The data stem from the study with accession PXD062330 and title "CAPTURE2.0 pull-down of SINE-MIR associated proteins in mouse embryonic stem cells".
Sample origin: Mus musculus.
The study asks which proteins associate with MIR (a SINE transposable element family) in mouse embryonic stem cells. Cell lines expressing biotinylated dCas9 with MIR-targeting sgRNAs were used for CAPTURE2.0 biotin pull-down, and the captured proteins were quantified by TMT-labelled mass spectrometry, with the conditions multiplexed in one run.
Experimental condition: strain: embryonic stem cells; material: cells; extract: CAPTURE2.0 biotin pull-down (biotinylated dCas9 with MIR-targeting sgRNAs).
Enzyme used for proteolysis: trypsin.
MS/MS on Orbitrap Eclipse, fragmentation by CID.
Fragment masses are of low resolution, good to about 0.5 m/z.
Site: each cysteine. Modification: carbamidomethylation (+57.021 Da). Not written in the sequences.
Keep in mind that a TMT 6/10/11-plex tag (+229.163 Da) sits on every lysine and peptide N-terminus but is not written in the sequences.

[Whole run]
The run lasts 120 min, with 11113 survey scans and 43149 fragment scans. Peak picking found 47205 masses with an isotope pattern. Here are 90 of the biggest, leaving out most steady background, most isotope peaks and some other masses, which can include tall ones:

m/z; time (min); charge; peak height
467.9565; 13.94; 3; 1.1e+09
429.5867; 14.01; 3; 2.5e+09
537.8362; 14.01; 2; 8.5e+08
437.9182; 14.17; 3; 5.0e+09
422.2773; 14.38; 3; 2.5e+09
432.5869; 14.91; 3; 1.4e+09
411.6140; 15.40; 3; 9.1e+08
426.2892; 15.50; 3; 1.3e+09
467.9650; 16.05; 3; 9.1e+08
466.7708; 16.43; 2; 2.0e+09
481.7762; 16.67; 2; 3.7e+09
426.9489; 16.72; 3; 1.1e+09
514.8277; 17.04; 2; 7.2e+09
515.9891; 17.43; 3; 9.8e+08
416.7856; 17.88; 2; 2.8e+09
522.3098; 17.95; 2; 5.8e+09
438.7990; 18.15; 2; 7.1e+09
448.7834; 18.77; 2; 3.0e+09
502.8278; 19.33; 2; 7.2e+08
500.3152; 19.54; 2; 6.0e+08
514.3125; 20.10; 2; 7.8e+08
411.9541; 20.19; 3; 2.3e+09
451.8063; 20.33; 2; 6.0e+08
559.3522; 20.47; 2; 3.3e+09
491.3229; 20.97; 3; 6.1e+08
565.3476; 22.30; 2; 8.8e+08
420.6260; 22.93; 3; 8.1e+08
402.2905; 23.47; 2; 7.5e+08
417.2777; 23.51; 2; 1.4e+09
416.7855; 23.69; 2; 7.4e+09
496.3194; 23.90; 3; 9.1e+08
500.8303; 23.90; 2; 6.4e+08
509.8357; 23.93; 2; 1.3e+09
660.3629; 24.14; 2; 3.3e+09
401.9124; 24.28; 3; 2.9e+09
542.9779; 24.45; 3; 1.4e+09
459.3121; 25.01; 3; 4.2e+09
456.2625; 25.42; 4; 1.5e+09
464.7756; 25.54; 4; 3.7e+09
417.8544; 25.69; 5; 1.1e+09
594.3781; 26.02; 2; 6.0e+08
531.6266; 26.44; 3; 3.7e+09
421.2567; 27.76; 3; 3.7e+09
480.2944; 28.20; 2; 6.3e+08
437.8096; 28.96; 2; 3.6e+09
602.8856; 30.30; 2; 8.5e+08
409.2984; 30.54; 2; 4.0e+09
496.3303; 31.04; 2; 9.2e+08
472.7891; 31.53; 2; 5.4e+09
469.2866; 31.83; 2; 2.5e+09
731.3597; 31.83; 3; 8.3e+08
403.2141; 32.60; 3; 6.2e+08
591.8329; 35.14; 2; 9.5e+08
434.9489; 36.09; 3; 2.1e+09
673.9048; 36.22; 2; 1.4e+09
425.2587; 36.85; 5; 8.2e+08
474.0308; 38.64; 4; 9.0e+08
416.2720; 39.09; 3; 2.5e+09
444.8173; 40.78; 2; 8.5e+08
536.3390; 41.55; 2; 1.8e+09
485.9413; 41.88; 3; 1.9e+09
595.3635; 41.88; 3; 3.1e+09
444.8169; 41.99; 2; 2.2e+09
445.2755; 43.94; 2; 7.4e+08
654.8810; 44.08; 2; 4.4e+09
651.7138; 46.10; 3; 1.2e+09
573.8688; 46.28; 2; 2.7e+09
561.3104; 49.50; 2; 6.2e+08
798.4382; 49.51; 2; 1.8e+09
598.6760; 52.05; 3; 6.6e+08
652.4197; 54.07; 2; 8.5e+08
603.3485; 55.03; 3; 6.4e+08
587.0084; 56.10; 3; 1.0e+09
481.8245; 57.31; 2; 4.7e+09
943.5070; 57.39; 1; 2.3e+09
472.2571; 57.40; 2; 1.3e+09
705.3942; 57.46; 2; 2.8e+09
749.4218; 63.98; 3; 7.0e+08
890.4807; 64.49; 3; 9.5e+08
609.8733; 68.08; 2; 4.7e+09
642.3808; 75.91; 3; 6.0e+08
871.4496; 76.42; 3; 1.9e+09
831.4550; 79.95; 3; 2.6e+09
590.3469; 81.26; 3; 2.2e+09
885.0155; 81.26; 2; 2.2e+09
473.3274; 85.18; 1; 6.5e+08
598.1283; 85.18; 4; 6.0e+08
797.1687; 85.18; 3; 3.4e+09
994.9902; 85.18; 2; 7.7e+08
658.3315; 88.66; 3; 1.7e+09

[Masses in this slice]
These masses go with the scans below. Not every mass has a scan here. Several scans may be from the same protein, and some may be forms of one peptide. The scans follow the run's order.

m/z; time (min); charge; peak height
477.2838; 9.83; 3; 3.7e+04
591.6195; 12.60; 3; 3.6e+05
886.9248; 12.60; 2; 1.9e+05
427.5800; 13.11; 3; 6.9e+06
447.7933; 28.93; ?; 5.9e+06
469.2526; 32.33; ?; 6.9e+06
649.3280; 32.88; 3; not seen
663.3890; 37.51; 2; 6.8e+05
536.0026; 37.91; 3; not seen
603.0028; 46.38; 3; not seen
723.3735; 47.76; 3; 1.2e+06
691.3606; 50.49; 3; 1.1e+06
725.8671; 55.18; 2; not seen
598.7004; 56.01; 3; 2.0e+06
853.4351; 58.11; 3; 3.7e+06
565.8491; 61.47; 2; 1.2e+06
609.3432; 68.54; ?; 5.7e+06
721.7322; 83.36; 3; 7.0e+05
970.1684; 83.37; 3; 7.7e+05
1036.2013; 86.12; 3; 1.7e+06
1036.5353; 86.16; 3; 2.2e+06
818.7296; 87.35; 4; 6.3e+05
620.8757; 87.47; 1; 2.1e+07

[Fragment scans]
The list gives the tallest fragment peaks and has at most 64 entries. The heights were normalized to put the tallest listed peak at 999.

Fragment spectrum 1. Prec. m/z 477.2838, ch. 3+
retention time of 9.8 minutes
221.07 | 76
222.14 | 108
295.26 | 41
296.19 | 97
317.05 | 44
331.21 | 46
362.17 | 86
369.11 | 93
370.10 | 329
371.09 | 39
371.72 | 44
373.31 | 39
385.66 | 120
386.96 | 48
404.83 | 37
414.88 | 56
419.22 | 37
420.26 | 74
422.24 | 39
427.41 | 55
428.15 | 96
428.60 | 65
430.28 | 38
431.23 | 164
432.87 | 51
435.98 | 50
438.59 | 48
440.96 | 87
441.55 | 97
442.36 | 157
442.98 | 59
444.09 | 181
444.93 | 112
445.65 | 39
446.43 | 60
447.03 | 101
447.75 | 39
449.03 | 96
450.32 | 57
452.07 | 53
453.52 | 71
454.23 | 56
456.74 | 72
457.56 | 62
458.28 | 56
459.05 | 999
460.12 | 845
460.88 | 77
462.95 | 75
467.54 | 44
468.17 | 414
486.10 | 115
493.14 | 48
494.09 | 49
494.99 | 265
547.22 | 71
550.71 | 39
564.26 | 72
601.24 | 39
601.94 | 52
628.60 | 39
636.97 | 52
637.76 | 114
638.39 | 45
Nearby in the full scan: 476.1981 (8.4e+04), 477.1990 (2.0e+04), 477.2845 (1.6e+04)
Ions assigned: nothing assigned
Candidate: unidentified

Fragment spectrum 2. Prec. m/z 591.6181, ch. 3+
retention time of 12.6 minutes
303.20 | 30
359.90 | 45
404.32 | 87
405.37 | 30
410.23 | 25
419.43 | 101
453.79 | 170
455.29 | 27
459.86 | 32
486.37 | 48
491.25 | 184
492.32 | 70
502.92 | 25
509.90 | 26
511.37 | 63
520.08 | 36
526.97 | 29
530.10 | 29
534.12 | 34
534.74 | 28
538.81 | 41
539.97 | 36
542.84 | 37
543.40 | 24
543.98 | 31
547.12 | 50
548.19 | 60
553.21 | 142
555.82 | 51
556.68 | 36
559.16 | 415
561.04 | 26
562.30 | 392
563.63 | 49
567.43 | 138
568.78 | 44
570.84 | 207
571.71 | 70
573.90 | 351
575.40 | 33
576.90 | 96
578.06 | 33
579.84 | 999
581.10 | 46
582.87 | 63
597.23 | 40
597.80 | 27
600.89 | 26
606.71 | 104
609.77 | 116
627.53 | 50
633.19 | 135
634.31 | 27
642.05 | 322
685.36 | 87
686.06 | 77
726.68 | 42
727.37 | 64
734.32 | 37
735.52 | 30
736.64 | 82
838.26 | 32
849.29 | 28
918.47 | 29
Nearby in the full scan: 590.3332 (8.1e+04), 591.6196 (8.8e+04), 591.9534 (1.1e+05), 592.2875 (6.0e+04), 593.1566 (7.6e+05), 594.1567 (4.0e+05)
Ions assigned:
- 303.20: y2 +QR
- 562.30: y5 +AST
- 734.32: y7 +TA
- 849.29: y8 +D
- 419.43: b7(2+)
- 570.84: b10(2+) +SDT
- 606.71: b11(2+) +A
- 453.79: b8-H2O(2+)
- 404.32: y3 or b2
- 491.25: y4 or b3
- 642.05: b12(2+) or y13(2+)
- 685.36: y14(2+) or b13(2+)
Candidate: SSSSSATSDTAASTQR [99%]
From: RNA-binding protein 15 (Rbm15, Q0VBL3)

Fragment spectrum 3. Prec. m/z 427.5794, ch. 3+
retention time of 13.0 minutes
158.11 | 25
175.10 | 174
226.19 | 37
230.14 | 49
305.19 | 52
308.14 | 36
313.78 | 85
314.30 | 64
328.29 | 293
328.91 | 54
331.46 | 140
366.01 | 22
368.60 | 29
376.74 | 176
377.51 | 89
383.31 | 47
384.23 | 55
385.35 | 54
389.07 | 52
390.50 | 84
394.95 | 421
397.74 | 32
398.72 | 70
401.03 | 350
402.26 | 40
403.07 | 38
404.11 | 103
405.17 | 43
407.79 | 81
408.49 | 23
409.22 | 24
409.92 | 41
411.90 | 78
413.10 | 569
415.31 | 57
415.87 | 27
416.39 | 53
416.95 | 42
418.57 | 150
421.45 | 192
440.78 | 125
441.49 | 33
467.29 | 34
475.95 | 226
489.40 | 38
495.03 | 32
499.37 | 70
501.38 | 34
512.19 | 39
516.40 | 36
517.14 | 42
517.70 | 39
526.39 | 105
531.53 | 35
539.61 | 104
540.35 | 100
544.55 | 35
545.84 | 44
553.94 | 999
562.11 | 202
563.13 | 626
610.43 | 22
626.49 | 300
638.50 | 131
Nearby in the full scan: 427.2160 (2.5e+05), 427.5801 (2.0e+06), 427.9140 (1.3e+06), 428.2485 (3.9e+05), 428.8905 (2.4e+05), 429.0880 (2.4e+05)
Ions assigned:
- 175.10: y1 +R
- 401.03: y3 +PE
- 626.49: y5 +PQ
- 313.78: y5(2+)
- 475.95: y8(2+) +PAR
- 331.46: b1 +T
- 499.37: b3 +PA
- 328.29: b4(2+) +R
- 376.74: b5(2+) +P
- 440.78: b6(2+) +Q
- 553.94: b8(2+) +PE
Candidate: TPARPQPER [99%]
From: H1.10 linker histone (H1f10, A0A991ENW0)

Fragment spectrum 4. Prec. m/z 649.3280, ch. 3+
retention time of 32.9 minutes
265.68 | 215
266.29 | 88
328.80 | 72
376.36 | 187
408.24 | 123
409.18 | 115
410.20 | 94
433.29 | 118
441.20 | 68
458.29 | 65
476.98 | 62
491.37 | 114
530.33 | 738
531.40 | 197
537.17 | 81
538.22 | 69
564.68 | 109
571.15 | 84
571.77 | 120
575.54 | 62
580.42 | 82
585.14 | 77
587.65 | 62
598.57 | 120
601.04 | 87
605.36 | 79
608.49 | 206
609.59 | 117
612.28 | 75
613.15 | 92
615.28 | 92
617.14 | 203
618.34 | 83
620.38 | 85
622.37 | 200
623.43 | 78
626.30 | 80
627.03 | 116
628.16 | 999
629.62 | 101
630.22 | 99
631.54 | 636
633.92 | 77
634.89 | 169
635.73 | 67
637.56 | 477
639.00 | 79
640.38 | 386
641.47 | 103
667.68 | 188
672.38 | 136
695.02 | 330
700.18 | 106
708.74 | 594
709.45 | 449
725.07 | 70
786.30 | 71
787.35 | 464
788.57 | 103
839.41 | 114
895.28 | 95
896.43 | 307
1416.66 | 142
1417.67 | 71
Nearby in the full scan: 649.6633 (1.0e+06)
Ions assigned:
- 376.36: y1 +K
- 433.29: y2 +G
- 530.33: y3 +P
- 265.68: y3(2+)
- 580.42: y10(2+)
- 458.29: b2 +LD
- 787.35: b5 +EAE
- 564.68: b8(2+) +PED
- 608.49: b9(2+) +S
- 1416.66: b12 +GGS
- 708.74: b12(2+)
- 441.20: b2-NH3
- 640.38: b4-H2O
- 571.77: y10-NH3(2+) or y10-H2O(2+)
- 531.40: y3 iso1
- 641.47: b4-H2O iso1
- 1417.67: b12 iso1
Candidate: LDEAEPEDSGGSPGK [99%]
From: Cholesin (Chlsn, Q9CXL3)

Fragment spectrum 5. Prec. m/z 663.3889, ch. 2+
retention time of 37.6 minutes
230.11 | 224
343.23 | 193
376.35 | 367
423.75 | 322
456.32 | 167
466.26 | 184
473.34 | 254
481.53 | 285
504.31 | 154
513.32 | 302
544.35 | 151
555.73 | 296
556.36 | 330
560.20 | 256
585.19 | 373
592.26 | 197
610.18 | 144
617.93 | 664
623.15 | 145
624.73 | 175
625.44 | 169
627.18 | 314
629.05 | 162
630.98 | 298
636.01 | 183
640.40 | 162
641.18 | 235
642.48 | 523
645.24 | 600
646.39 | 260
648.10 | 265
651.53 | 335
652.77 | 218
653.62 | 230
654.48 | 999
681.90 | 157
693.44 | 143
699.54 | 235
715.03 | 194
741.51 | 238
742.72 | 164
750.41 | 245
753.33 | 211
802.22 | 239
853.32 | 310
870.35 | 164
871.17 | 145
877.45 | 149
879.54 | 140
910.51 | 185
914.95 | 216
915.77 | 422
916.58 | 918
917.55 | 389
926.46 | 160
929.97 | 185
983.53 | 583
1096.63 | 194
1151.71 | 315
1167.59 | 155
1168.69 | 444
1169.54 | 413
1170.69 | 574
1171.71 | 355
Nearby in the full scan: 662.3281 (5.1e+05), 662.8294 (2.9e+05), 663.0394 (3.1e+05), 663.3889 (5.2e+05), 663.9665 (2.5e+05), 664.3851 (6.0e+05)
Ions assigned:
- 627.18: y5
- 741.51: y6 +N
- 870.35: y7 +E
- 983.53: y8 +I
- 343.23: b1 +I
- 456.32: b2 +I
- 585.19: b3 +E
- 699.54: b4 +N
- 910.51: b6 +PN
- 1151.71: b8 +IQ
- 610.18: y5-NH3
- 654.48: prec-H2O(2+)
Candidate: IIENPNIQR [99%]
From: ATPase family AAA domain-containing protein 5 (Atad5, Q4QY64)

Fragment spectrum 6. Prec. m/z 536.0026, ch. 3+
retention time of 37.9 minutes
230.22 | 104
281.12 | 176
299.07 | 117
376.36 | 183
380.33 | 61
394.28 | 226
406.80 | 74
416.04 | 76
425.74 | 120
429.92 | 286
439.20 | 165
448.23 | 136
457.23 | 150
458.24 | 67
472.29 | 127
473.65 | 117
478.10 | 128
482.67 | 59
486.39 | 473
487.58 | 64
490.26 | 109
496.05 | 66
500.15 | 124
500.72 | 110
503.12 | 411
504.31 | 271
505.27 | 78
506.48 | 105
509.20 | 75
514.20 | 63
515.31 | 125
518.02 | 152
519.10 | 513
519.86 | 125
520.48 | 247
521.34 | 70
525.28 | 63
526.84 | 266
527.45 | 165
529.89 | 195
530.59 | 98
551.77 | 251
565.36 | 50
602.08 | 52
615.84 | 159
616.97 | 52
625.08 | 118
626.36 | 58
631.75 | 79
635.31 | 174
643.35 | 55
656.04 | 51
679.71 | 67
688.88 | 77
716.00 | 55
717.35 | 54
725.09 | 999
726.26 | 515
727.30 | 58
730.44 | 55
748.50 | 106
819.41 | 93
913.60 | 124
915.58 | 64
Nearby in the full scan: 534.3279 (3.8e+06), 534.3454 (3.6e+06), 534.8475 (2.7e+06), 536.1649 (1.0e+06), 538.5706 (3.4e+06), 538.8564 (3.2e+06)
Ions assigned:
- 376.36: y1 +K
- 635.31: y3 +MQ
- 748.50: y4 +L
- 819.41: y5 +A
- 394.28: b3(2+) +KAE
- 429.92: b4(2+) +A
- 551.77: b6(2+) +LM
- 615.84: b7(2+) +Q
- 486.39: b5(2+) or y2-H2O
Candidate: KAEALMQK [99%]
From: Cholesin (Chlsn, Q9CXL3)

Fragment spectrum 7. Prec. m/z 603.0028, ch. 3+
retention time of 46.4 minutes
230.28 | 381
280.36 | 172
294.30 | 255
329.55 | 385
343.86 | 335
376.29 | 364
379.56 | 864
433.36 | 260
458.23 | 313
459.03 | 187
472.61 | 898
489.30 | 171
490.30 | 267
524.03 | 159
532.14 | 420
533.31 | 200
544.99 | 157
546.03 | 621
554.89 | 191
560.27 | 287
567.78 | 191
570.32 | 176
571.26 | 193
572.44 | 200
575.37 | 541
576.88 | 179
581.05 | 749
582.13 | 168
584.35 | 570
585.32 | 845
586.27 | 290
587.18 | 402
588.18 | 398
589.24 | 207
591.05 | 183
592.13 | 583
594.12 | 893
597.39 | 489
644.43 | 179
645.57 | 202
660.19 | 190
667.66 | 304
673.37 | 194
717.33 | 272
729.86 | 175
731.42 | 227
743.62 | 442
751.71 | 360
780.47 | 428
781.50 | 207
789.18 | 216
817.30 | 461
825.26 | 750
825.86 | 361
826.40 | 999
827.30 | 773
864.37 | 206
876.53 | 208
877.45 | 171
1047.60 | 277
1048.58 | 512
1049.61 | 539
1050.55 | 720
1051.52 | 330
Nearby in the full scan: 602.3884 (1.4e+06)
Ions assigned:
- 717.33: y6
- 864.37: y7 +F
- 1050.55: y8 +W
- 294.30: b1(2+) +K
- 343.86: b2(2+) +V
- 379.56: b3(2+) +A
- 472.61: b4(2+) +W
- 546.03: b5(2+) +F
- 667.66: b7(2+) +DQ
- 731.42: b8(2+) +Q
- 817.30: b10(2+) +NG
- 597.39: prec-H2O(3+)
- 1051.52: y8 iso1
Candidate: KVAWFDQQNGR [99%]
From: H1.10 linker histone (H1f10, A0A991ENW0)

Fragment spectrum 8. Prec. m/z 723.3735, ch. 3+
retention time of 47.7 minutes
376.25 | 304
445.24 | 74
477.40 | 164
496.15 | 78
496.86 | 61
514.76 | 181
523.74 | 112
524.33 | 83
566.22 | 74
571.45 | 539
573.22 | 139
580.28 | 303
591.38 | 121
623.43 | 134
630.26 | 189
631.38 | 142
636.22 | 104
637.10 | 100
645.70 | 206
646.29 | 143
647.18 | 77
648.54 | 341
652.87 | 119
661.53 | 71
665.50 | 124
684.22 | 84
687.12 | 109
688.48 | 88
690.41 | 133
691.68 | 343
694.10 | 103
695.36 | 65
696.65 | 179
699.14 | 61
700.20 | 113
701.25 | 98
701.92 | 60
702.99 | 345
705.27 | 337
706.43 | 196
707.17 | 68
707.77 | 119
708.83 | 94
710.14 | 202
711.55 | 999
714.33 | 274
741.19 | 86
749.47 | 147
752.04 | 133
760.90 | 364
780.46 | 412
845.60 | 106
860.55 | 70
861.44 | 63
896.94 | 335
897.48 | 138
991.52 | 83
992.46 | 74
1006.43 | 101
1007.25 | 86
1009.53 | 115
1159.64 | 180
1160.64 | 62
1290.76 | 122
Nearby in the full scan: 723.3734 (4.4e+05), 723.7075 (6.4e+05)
Ions assigned:
- 376.25: y1 +K
- 477.40: y2 +T
- 591.38: y3 +N
- 648.54: y4 +G
- 749.47: y5 +T
- 1009.53: y7 +ME
- 445.24: b2 +SQ
- 714.33: b5 +PTA
- 845.60: b6 +M
- 523.74: b8(2+) +NS
- 1159.64: b9 +I
- 580.28: b9(2+)
- 1290.76: b10 +M
- 646.29: b10(2+)
- 760.90: b12(2+) +ET
- 896.94: b15(2+) +GNT
- 860.55: y6-H2O
- 991.52: y7-H2O
- 514.76: b8-H2O(2+)
- 571.45: b9-H2O(2+)
- 752.04: b12-H2O(2+)
- 780.46: b13-H2O(2+)
- 1160.64: b9 iso1
Candidate: SQPTAMNSIMETGNTK [99%]
From: Pleiotropic regulator 1 (Plrg1, Q922V4)

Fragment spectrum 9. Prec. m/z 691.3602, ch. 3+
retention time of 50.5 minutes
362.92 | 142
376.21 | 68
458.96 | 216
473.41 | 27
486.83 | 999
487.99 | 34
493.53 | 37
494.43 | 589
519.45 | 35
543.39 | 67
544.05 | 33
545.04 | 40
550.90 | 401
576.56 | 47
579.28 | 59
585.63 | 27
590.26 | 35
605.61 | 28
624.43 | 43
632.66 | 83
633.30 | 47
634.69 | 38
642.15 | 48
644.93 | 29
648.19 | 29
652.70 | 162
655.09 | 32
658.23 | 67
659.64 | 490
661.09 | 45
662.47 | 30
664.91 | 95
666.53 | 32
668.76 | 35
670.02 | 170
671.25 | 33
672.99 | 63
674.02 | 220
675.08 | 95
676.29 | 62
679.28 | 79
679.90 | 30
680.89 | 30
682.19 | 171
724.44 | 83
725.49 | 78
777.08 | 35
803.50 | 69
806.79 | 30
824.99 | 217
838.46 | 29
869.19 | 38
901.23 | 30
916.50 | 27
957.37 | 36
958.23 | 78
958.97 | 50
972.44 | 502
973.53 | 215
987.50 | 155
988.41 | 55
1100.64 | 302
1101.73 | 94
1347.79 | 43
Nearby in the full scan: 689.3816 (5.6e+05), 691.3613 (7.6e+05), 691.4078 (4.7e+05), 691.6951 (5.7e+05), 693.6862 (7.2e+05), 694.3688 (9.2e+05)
Ions assigned:
- 590.26: y6
- 972.44: y10
- 486.83: y10(2+)
- 543.39: y11(2+) +L
- 916.50: b6
- 458.96: b6(2+)
- 987.50: b7 +A
- 494.43: b7(2+)
- 1100.64: b8 +L
- 550.90: b8(2+)
- 973.53: y10 iso1
- 988.41: b7 iso1
- 1101.73: b8 iso1
Candidate: SVELEEALPPTSADGTAR [90%]
From: H1.10 linker histone (H1f10, A0A991ENW0)

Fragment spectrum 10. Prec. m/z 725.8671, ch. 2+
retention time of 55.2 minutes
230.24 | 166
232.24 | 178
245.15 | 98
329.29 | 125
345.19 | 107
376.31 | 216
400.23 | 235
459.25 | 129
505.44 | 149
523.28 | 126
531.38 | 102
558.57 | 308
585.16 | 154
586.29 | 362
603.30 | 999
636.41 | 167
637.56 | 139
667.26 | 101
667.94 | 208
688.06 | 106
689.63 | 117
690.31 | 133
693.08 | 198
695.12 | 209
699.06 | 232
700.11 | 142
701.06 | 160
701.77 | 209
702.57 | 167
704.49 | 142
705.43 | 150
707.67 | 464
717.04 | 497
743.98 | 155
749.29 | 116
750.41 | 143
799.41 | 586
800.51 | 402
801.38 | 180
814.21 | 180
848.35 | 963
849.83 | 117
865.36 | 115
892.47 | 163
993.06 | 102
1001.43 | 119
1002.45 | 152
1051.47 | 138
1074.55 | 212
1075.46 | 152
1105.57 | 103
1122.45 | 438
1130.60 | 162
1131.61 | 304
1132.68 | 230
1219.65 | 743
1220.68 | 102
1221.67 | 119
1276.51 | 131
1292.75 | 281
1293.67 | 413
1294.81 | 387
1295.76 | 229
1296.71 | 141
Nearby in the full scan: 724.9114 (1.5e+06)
Ions assigned:
- 232.24: y2 +GR
- 603.30: y5 +QQN[Deamidated]
- 865.36: y7 +FD
- 1051.47: y8 +W
- 1122.45: y9 +A
- 329.29: b1 +V
- 400.23: b2 +A
- 586.29: b3 +W
- 848.35: b5 +FD
- 1219.65: b8 +QQN[Deamidated]
- 1276.51: b9 +G
- 705.43: a4
- 717.04: prec-H2O(2+)
- 1220.68: b8 iso1
Candidate: VAWFDQQN[Deamidated]GR [95%]
From: H1.10 linker histone (H1f10, A0A991ENW0)

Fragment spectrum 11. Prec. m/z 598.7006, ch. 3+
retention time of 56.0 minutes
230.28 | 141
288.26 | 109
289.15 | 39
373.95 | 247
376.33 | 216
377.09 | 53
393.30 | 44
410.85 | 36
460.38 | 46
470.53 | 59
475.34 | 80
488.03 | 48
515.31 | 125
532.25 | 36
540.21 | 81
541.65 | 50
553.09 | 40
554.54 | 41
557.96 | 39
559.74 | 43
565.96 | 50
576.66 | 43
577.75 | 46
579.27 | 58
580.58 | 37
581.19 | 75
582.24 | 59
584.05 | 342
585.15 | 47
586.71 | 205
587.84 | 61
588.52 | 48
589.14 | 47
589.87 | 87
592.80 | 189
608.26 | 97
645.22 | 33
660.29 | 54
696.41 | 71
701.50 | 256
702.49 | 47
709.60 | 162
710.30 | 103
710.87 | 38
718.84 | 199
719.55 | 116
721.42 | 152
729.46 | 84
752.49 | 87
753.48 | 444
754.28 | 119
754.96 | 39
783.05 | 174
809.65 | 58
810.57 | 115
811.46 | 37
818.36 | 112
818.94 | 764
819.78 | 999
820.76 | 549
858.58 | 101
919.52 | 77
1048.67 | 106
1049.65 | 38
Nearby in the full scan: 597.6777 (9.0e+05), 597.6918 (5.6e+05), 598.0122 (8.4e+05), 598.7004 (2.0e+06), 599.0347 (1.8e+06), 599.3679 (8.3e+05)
Ions assigned:
- 376.33: y1 +K
- 373.95: y4(2+) +TIR
- 488.03: y6(2+) +VE
- 393.30: b1 +Y
- 608.26: b3 +SQ
- 721.42: b4 +L
- 410.85: b5(2+) +V
- 919.52: b6 +V
- 460.38: b6(2+)
- 1048.67: b7 +E
- 710.30: b10(2+) +TIR
- 729.46: y4-NH3
- 858.58: y5-NH3
- 592.80: prec-H2O(3+)
- 1049.65: b7 iso1
Candidate: YSQLVVETIRK [99%]
From: H1.10 linker histone (H1f10, A0A991ENW0)

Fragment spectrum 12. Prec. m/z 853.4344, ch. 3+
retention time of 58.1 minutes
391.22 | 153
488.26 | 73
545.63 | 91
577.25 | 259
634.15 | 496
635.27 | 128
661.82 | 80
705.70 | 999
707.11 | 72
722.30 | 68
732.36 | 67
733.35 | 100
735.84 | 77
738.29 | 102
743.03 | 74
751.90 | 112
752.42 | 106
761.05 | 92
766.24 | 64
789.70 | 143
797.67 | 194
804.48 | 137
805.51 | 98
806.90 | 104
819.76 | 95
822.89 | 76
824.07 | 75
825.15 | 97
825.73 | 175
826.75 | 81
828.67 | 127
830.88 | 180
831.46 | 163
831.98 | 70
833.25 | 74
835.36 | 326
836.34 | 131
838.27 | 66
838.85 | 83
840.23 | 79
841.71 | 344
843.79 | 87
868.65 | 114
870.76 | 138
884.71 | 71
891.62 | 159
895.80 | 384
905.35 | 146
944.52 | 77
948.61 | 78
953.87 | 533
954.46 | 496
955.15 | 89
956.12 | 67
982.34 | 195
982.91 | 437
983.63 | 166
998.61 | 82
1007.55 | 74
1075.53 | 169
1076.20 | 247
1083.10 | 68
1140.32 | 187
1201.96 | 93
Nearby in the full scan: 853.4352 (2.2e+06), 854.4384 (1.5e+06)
Ions assigned: nothing assigned
Candidate: unassigned

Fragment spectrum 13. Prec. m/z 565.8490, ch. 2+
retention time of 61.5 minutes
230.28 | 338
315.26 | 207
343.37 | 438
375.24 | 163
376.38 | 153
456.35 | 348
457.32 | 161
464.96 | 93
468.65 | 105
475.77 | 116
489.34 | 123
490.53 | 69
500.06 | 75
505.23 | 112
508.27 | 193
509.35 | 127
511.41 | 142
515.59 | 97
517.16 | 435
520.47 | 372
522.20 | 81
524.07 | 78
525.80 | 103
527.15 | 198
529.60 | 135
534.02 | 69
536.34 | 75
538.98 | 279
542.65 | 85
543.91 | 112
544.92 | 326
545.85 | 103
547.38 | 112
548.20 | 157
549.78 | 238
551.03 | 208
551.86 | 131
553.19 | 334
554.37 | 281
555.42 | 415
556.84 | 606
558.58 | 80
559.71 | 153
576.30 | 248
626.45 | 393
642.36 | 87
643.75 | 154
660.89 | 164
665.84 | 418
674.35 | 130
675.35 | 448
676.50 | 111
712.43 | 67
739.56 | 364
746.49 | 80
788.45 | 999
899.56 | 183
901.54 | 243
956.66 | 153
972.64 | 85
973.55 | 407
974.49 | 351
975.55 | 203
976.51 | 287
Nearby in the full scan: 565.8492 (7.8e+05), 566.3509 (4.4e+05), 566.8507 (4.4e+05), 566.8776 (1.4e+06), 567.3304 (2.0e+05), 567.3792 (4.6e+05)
Ions assigned: nothing assigned
Candidate: no peptide assigned

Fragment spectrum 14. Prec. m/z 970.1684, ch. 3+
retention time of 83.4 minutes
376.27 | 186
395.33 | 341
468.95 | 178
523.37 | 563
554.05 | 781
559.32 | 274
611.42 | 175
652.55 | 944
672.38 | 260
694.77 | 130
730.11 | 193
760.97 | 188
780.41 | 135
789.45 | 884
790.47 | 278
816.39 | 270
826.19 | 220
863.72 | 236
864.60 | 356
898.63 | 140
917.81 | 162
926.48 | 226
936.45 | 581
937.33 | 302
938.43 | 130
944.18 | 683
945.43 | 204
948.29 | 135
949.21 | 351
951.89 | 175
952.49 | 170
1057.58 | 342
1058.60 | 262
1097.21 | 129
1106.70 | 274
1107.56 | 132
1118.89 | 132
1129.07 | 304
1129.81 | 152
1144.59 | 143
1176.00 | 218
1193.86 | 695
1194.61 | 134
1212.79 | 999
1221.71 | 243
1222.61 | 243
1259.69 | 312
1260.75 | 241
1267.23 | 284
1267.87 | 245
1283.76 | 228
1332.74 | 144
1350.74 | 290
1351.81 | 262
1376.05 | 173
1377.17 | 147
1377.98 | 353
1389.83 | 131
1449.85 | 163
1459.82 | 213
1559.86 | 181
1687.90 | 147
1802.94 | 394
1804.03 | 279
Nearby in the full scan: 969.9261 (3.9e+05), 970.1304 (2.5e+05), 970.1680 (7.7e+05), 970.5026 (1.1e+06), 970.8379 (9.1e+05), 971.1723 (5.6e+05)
Ions assigned:
- 376.27: y1 +K
- 523.37: y2 +F
- 652.55: y3 +E
- 789.45: y4 +H
- 395.33: y4(2+)
- 936.45: y5 +F
- 468.95: y5(2+)
- 1106.70: y7 +GL
- 554.05: y7(2+)
- 1221.71: y8 +D
- 611.42: y8(2+)
- 1350.74: y9 +E
- 1449.85: y10 +V
- 760.97: y11(2+) +A
- 1118.89: y18(2+)
- 1176.00: y19(2+) +L
- 1283.76: y21(2+) +SE
- 559.32: b3 +ISE
- 672.38: b4 +L
- 1057.58: b8
- 1144.59: b9 +S
- 1259.69: b10 +D
- 694.77: b11(2+) +E
- 1459.82: b12 +A
- 780.41: b13(2+) +V
- 1687.90: b14 +E
- 1802.94: b15 +D
- 1129.07: b19(2+)
- 1193.86: b20(2+) +E
- 1267.23: b21(2+) +F
- 1332.74: y9-H2O
- 816.39: b6 or y12-H2O(2+)
- 926.48: y14(2+) or b7-H2O
- 790.47: y4 iso1
- 937.33: y5 iso1
- 1058.60: b8 iso1
- 1107.56: y7 iso1
- 1260.75: b10 iso1
- 1351.81: y9 iso1
- 1804.03: b15 iso1
Candidate: ISELGSQLSDEAVEDGLFHEFK [99%]
From: RNA-binding protein 15 (Rbm15, Q0VBL3)

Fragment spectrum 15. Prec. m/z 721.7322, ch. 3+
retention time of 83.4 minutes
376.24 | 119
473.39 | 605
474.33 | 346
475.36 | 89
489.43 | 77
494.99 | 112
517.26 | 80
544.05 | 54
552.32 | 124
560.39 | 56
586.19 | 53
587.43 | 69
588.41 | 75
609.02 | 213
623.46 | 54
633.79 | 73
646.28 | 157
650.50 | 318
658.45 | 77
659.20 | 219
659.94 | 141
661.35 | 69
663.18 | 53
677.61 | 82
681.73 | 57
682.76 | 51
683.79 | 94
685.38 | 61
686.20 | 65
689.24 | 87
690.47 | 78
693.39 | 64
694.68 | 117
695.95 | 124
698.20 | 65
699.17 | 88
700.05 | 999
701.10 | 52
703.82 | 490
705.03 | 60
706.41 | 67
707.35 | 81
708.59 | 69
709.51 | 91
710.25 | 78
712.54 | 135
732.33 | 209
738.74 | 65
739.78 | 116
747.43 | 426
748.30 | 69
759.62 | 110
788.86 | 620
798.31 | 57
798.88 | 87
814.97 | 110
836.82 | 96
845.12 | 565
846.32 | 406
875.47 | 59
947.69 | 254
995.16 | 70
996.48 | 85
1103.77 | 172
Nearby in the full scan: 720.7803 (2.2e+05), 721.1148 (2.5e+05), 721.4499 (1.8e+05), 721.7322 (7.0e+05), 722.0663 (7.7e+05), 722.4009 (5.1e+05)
Ions assigned:
- 517.26: y4
- 646.28: y5 +E
- 747.43: y6 +T
- 947.69: y8 +TV
- 588.41: y10(2+) +DI
- 875.47: b6
- 1103.77: b8 +LD
- 552.32: b8(2+)
- 609.02: b9(2+) +I
- 759.62: b12(2+) +TVT
- 995.16: b16(2+)
- 650.50: b10-H2O(2+)
- 700.05: b11-H2O(2+)
- 814.97: b13-H2O(2+)
- 748.30: y6 iso1
Candidate: TLFLGNLDITVTENDLR [99%]
From: RNA-binding protein 15 (Rbm15, Q0VBL3)

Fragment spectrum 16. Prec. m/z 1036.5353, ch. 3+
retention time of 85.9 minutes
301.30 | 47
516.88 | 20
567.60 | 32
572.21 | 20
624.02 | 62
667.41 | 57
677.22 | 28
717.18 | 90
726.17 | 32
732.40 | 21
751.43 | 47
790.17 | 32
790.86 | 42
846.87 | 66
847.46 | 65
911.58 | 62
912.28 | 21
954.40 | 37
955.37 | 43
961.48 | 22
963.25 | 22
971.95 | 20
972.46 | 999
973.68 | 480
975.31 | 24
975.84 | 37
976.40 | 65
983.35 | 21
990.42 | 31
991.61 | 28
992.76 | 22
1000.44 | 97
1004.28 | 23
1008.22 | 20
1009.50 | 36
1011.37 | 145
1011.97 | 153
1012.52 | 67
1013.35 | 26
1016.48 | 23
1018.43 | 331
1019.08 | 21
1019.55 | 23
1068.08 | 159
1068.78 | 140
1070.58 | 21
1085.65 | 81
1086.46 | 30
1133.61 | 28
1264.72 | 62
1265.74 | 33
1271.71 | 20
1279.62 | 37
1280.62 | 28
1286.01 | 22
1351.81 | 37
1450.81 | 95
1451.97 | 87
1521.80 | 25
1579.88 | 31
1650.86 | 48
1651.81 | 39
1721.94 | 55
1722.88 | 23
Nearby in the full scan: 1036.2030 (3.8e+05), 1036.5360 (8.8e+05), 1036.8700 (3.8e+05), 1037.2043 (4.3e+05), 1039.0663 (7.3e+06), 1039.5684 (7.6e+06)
Ions assigned:
- 677.22: y7
- 972.46: y10 +PPT
- 1085.65: y11 +L
- 301.30: b1 +A
- 751.43: b6
- 961.48: b8 +PL
- 1133.61: b10 +AT
- 1264.72: b11 +M
- 1351.81: b12 +S
- 1450.81: b13 +V
- 1579.88: b14 +E
- 911.58: b16(2+) +LE
- 1011.97: b18(2+) +EA
- 1068.08: b19(2+) +L
- 572.21: y6-H2O
- 954.40: y10-H2O
- 1086.46: y11 iso1
- 1265.74: b11 iso1
- 1451.97: b13 iso1
Candidate: APPAANPLATMSVELEEALPPTSADGTAR via the M+1 peak [90%]
From: H1.10 linker histone (H1f10, A0A991ENW0)

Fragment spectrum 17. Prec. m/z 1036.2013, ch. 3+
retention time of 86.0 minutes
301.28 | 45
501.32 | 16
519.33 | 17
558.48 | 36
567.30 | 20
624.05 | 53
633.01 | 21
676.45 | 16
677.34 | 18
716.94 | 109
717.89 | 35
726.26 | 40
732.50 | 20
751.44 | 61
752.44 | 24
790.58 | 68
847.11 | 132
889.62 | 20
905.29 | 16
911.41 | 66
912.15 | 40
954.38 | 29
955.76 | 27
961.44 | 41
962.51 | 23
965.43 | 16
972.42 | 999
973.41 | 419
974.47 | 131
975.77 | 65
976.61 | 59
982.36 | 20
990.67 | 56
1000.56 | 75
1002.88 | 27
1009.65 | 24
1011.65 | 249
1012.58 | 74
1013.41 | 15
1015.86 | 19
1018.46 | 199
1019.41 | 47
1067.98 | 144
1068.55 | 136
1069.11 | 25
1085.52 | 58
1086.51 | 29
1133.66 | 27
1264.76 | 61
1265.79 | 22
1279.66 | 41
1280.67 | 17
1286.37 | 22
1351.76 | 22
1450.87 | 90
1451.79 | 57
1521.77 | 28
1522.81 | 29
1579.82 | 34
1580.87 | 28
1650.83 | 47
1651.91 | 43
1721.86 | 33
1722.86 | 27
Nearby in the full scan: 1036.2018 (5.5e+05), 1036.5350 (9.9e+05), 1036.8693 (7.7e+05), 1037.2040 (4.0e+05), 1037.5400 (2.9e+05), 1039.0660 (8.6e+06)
Compared with scan 9, the neutral mass is about 1034.52 Da heavier. Recurring here: that scan's y10. Shifted by that mass, divided by the ion's charge: scan 9's b7(2+) to 1011.65 (b18(2+) here), b8(2+) to 1067.98 (b19(2+) here).
Ions assigned:
- 519.33: y5
- 677.34: y7 +SA
- 972.42: y10 +PPT
- 1085.52: y11 +L
- 301.28: b1 +A
- 751.44: b6
- 1133.66: b10
- 1264.76: b11 +M
- 1351.76: b12 +S
- 1450.87: b13 +V
- 1579.82: b14 +E
- 790.58: b14(2+)
- 847.11: b15(2+) +L
- 1011.65: b18(2+) +EEA
- 1067.98: b19(2+) +L
- 716.94: b13-H2O(2+)
- 752.44: b6 iso1
- 973.41: y10 iso1
- 1086.51: y11 iso1
- 1265.79: b11 iso1
- 1451.79: b13 iso1
- 1580.87: b14 iso1
Candidate: APPAANPLATMSVELEEALPPTSADGTAR [90%]
From: H1.10 linker histone (H1f10, A0A991ENW0)

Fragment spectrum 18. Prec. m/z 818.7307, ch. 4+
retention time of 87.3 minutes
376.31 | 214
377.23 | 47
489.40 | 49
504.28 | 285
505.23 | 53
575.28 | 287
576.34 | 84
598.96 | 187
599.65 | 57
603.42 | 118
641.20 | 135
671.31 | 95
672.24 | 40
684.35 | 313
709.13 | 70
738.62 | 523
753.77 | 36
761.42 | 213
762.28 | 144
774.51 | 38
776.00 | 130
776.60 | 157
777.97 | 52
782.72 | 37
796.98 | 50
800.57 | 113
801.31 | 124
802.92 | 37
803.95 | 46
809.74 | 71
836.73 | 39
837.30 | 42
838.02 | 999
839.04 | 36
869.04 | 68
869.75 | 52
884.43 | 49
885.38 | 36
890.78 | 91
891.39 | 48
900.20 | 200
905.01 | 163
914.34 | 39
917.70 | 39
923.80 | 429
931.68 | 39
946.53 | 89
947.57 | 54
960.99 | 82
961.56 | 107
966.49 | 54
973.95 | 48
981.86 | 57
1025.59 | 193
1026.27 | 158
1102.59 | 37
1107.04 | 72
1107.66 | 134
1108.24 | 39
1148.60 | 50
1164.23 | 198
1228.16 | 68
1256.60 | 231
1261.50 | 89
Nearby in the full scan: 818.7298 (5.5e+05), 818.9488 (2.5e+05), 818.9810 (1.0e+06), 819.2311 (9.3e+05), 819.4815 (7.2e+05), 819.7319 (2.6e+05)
Ions assigned:
- 376.31: y1 +K
- 504.28: y2 +Q
- 575.28: y3 +A
- 761.42: y4 +W
- 671.31: b4
- 598.96: b7(2+) +PAK
- 869.04: b13(2+)
- 905.01: b14(2+) +A
- 961.56: b15(2+) +L
- 1025.59: b16(2+) +E
- 1107.04: b17(2+) +Y
- 1256.60: b20(2+) +LQG
- 801.31: y5-NH3
- 946.53: y6 or y15(2+)
- 377.23: y1 iso1
- 505.23: y2 iso1
- 576.34: y3 iso1
- 672.24: b4 iso1
Candidate: VQTLPAKPSAATLALEYLQGWAQK [99%]
From: Cholesin (Chlsn, Q9CXL3)

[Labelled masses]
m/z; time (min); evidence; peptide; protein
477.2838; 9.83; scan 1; unknown; -
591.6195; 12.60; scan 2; SSSSSATSDTAASTQR; Rbm15
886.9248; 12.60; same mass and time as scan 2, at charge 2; SSSSSATSDTAASTQR; Rbm15
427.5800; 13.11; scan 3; TPARPQPER; H1f10
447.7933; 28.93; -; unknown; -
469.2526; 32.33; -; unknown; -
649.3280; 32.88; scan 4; LDEAEPEDSGGSPGK; Chlsn
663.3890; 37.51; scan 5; IIENPNIQR; Atad5
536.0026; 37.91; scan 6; KAEALMQK; Chlsn
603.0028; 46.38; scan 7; KVAWFDQQNGR; H1f10
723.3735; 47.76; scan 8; SQPTAMNSIMETGNTK; Plrg1
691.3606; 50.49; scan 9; SVELEEALPPTSADGTAR; H1f10
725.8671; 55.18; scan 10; VAWFDQQN[Deamidated]GR; H1f10
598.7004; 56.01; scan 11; YSQLVVETIRK; H1f10
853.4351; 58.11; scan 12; unknown; -
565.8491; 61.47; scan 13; unknown; -
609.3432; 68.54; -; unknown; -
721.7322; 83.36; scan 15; TLFLGNLDITVTENDLR; Rbm15
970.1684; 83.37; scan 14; ISELGSQLSDEAVEDGLFHEFK; Rbm15
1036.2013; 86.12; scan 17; APPAANPLATMSVELEEALPPTSADGTAR; H1f10
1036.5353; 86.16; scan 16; APPAANPLATMSVELEEALPPTSADGTAR via the M+1 peak; H1f10
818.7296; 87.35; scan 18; VQTLPAKPSAATLALEYLQGWAQK; Chlsn
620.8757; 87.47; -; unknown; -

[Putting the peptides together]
- Scans 2, 14 and 15: 3 peptides of RNA-binding protein 15 (Rbm15, Q0VBL3). These scans cover residues 173-194, 374-390 and 872-887 of its 962 residues.
- Scans 3, 7, 9, 10, 11, 16 and 17: 6 peptides of H1.10 linker histone (H1f10, A0A991ENW0). These scans cover residues 42-70, 98-108, 126-136 and 198-206 of its 239 residues.
- Scans 4, 6 and 18: 3 peptides of Cholesin (Chlsn, Q9CXL3). These scans cover residues 88-111 and 161-183 of its 195 residues.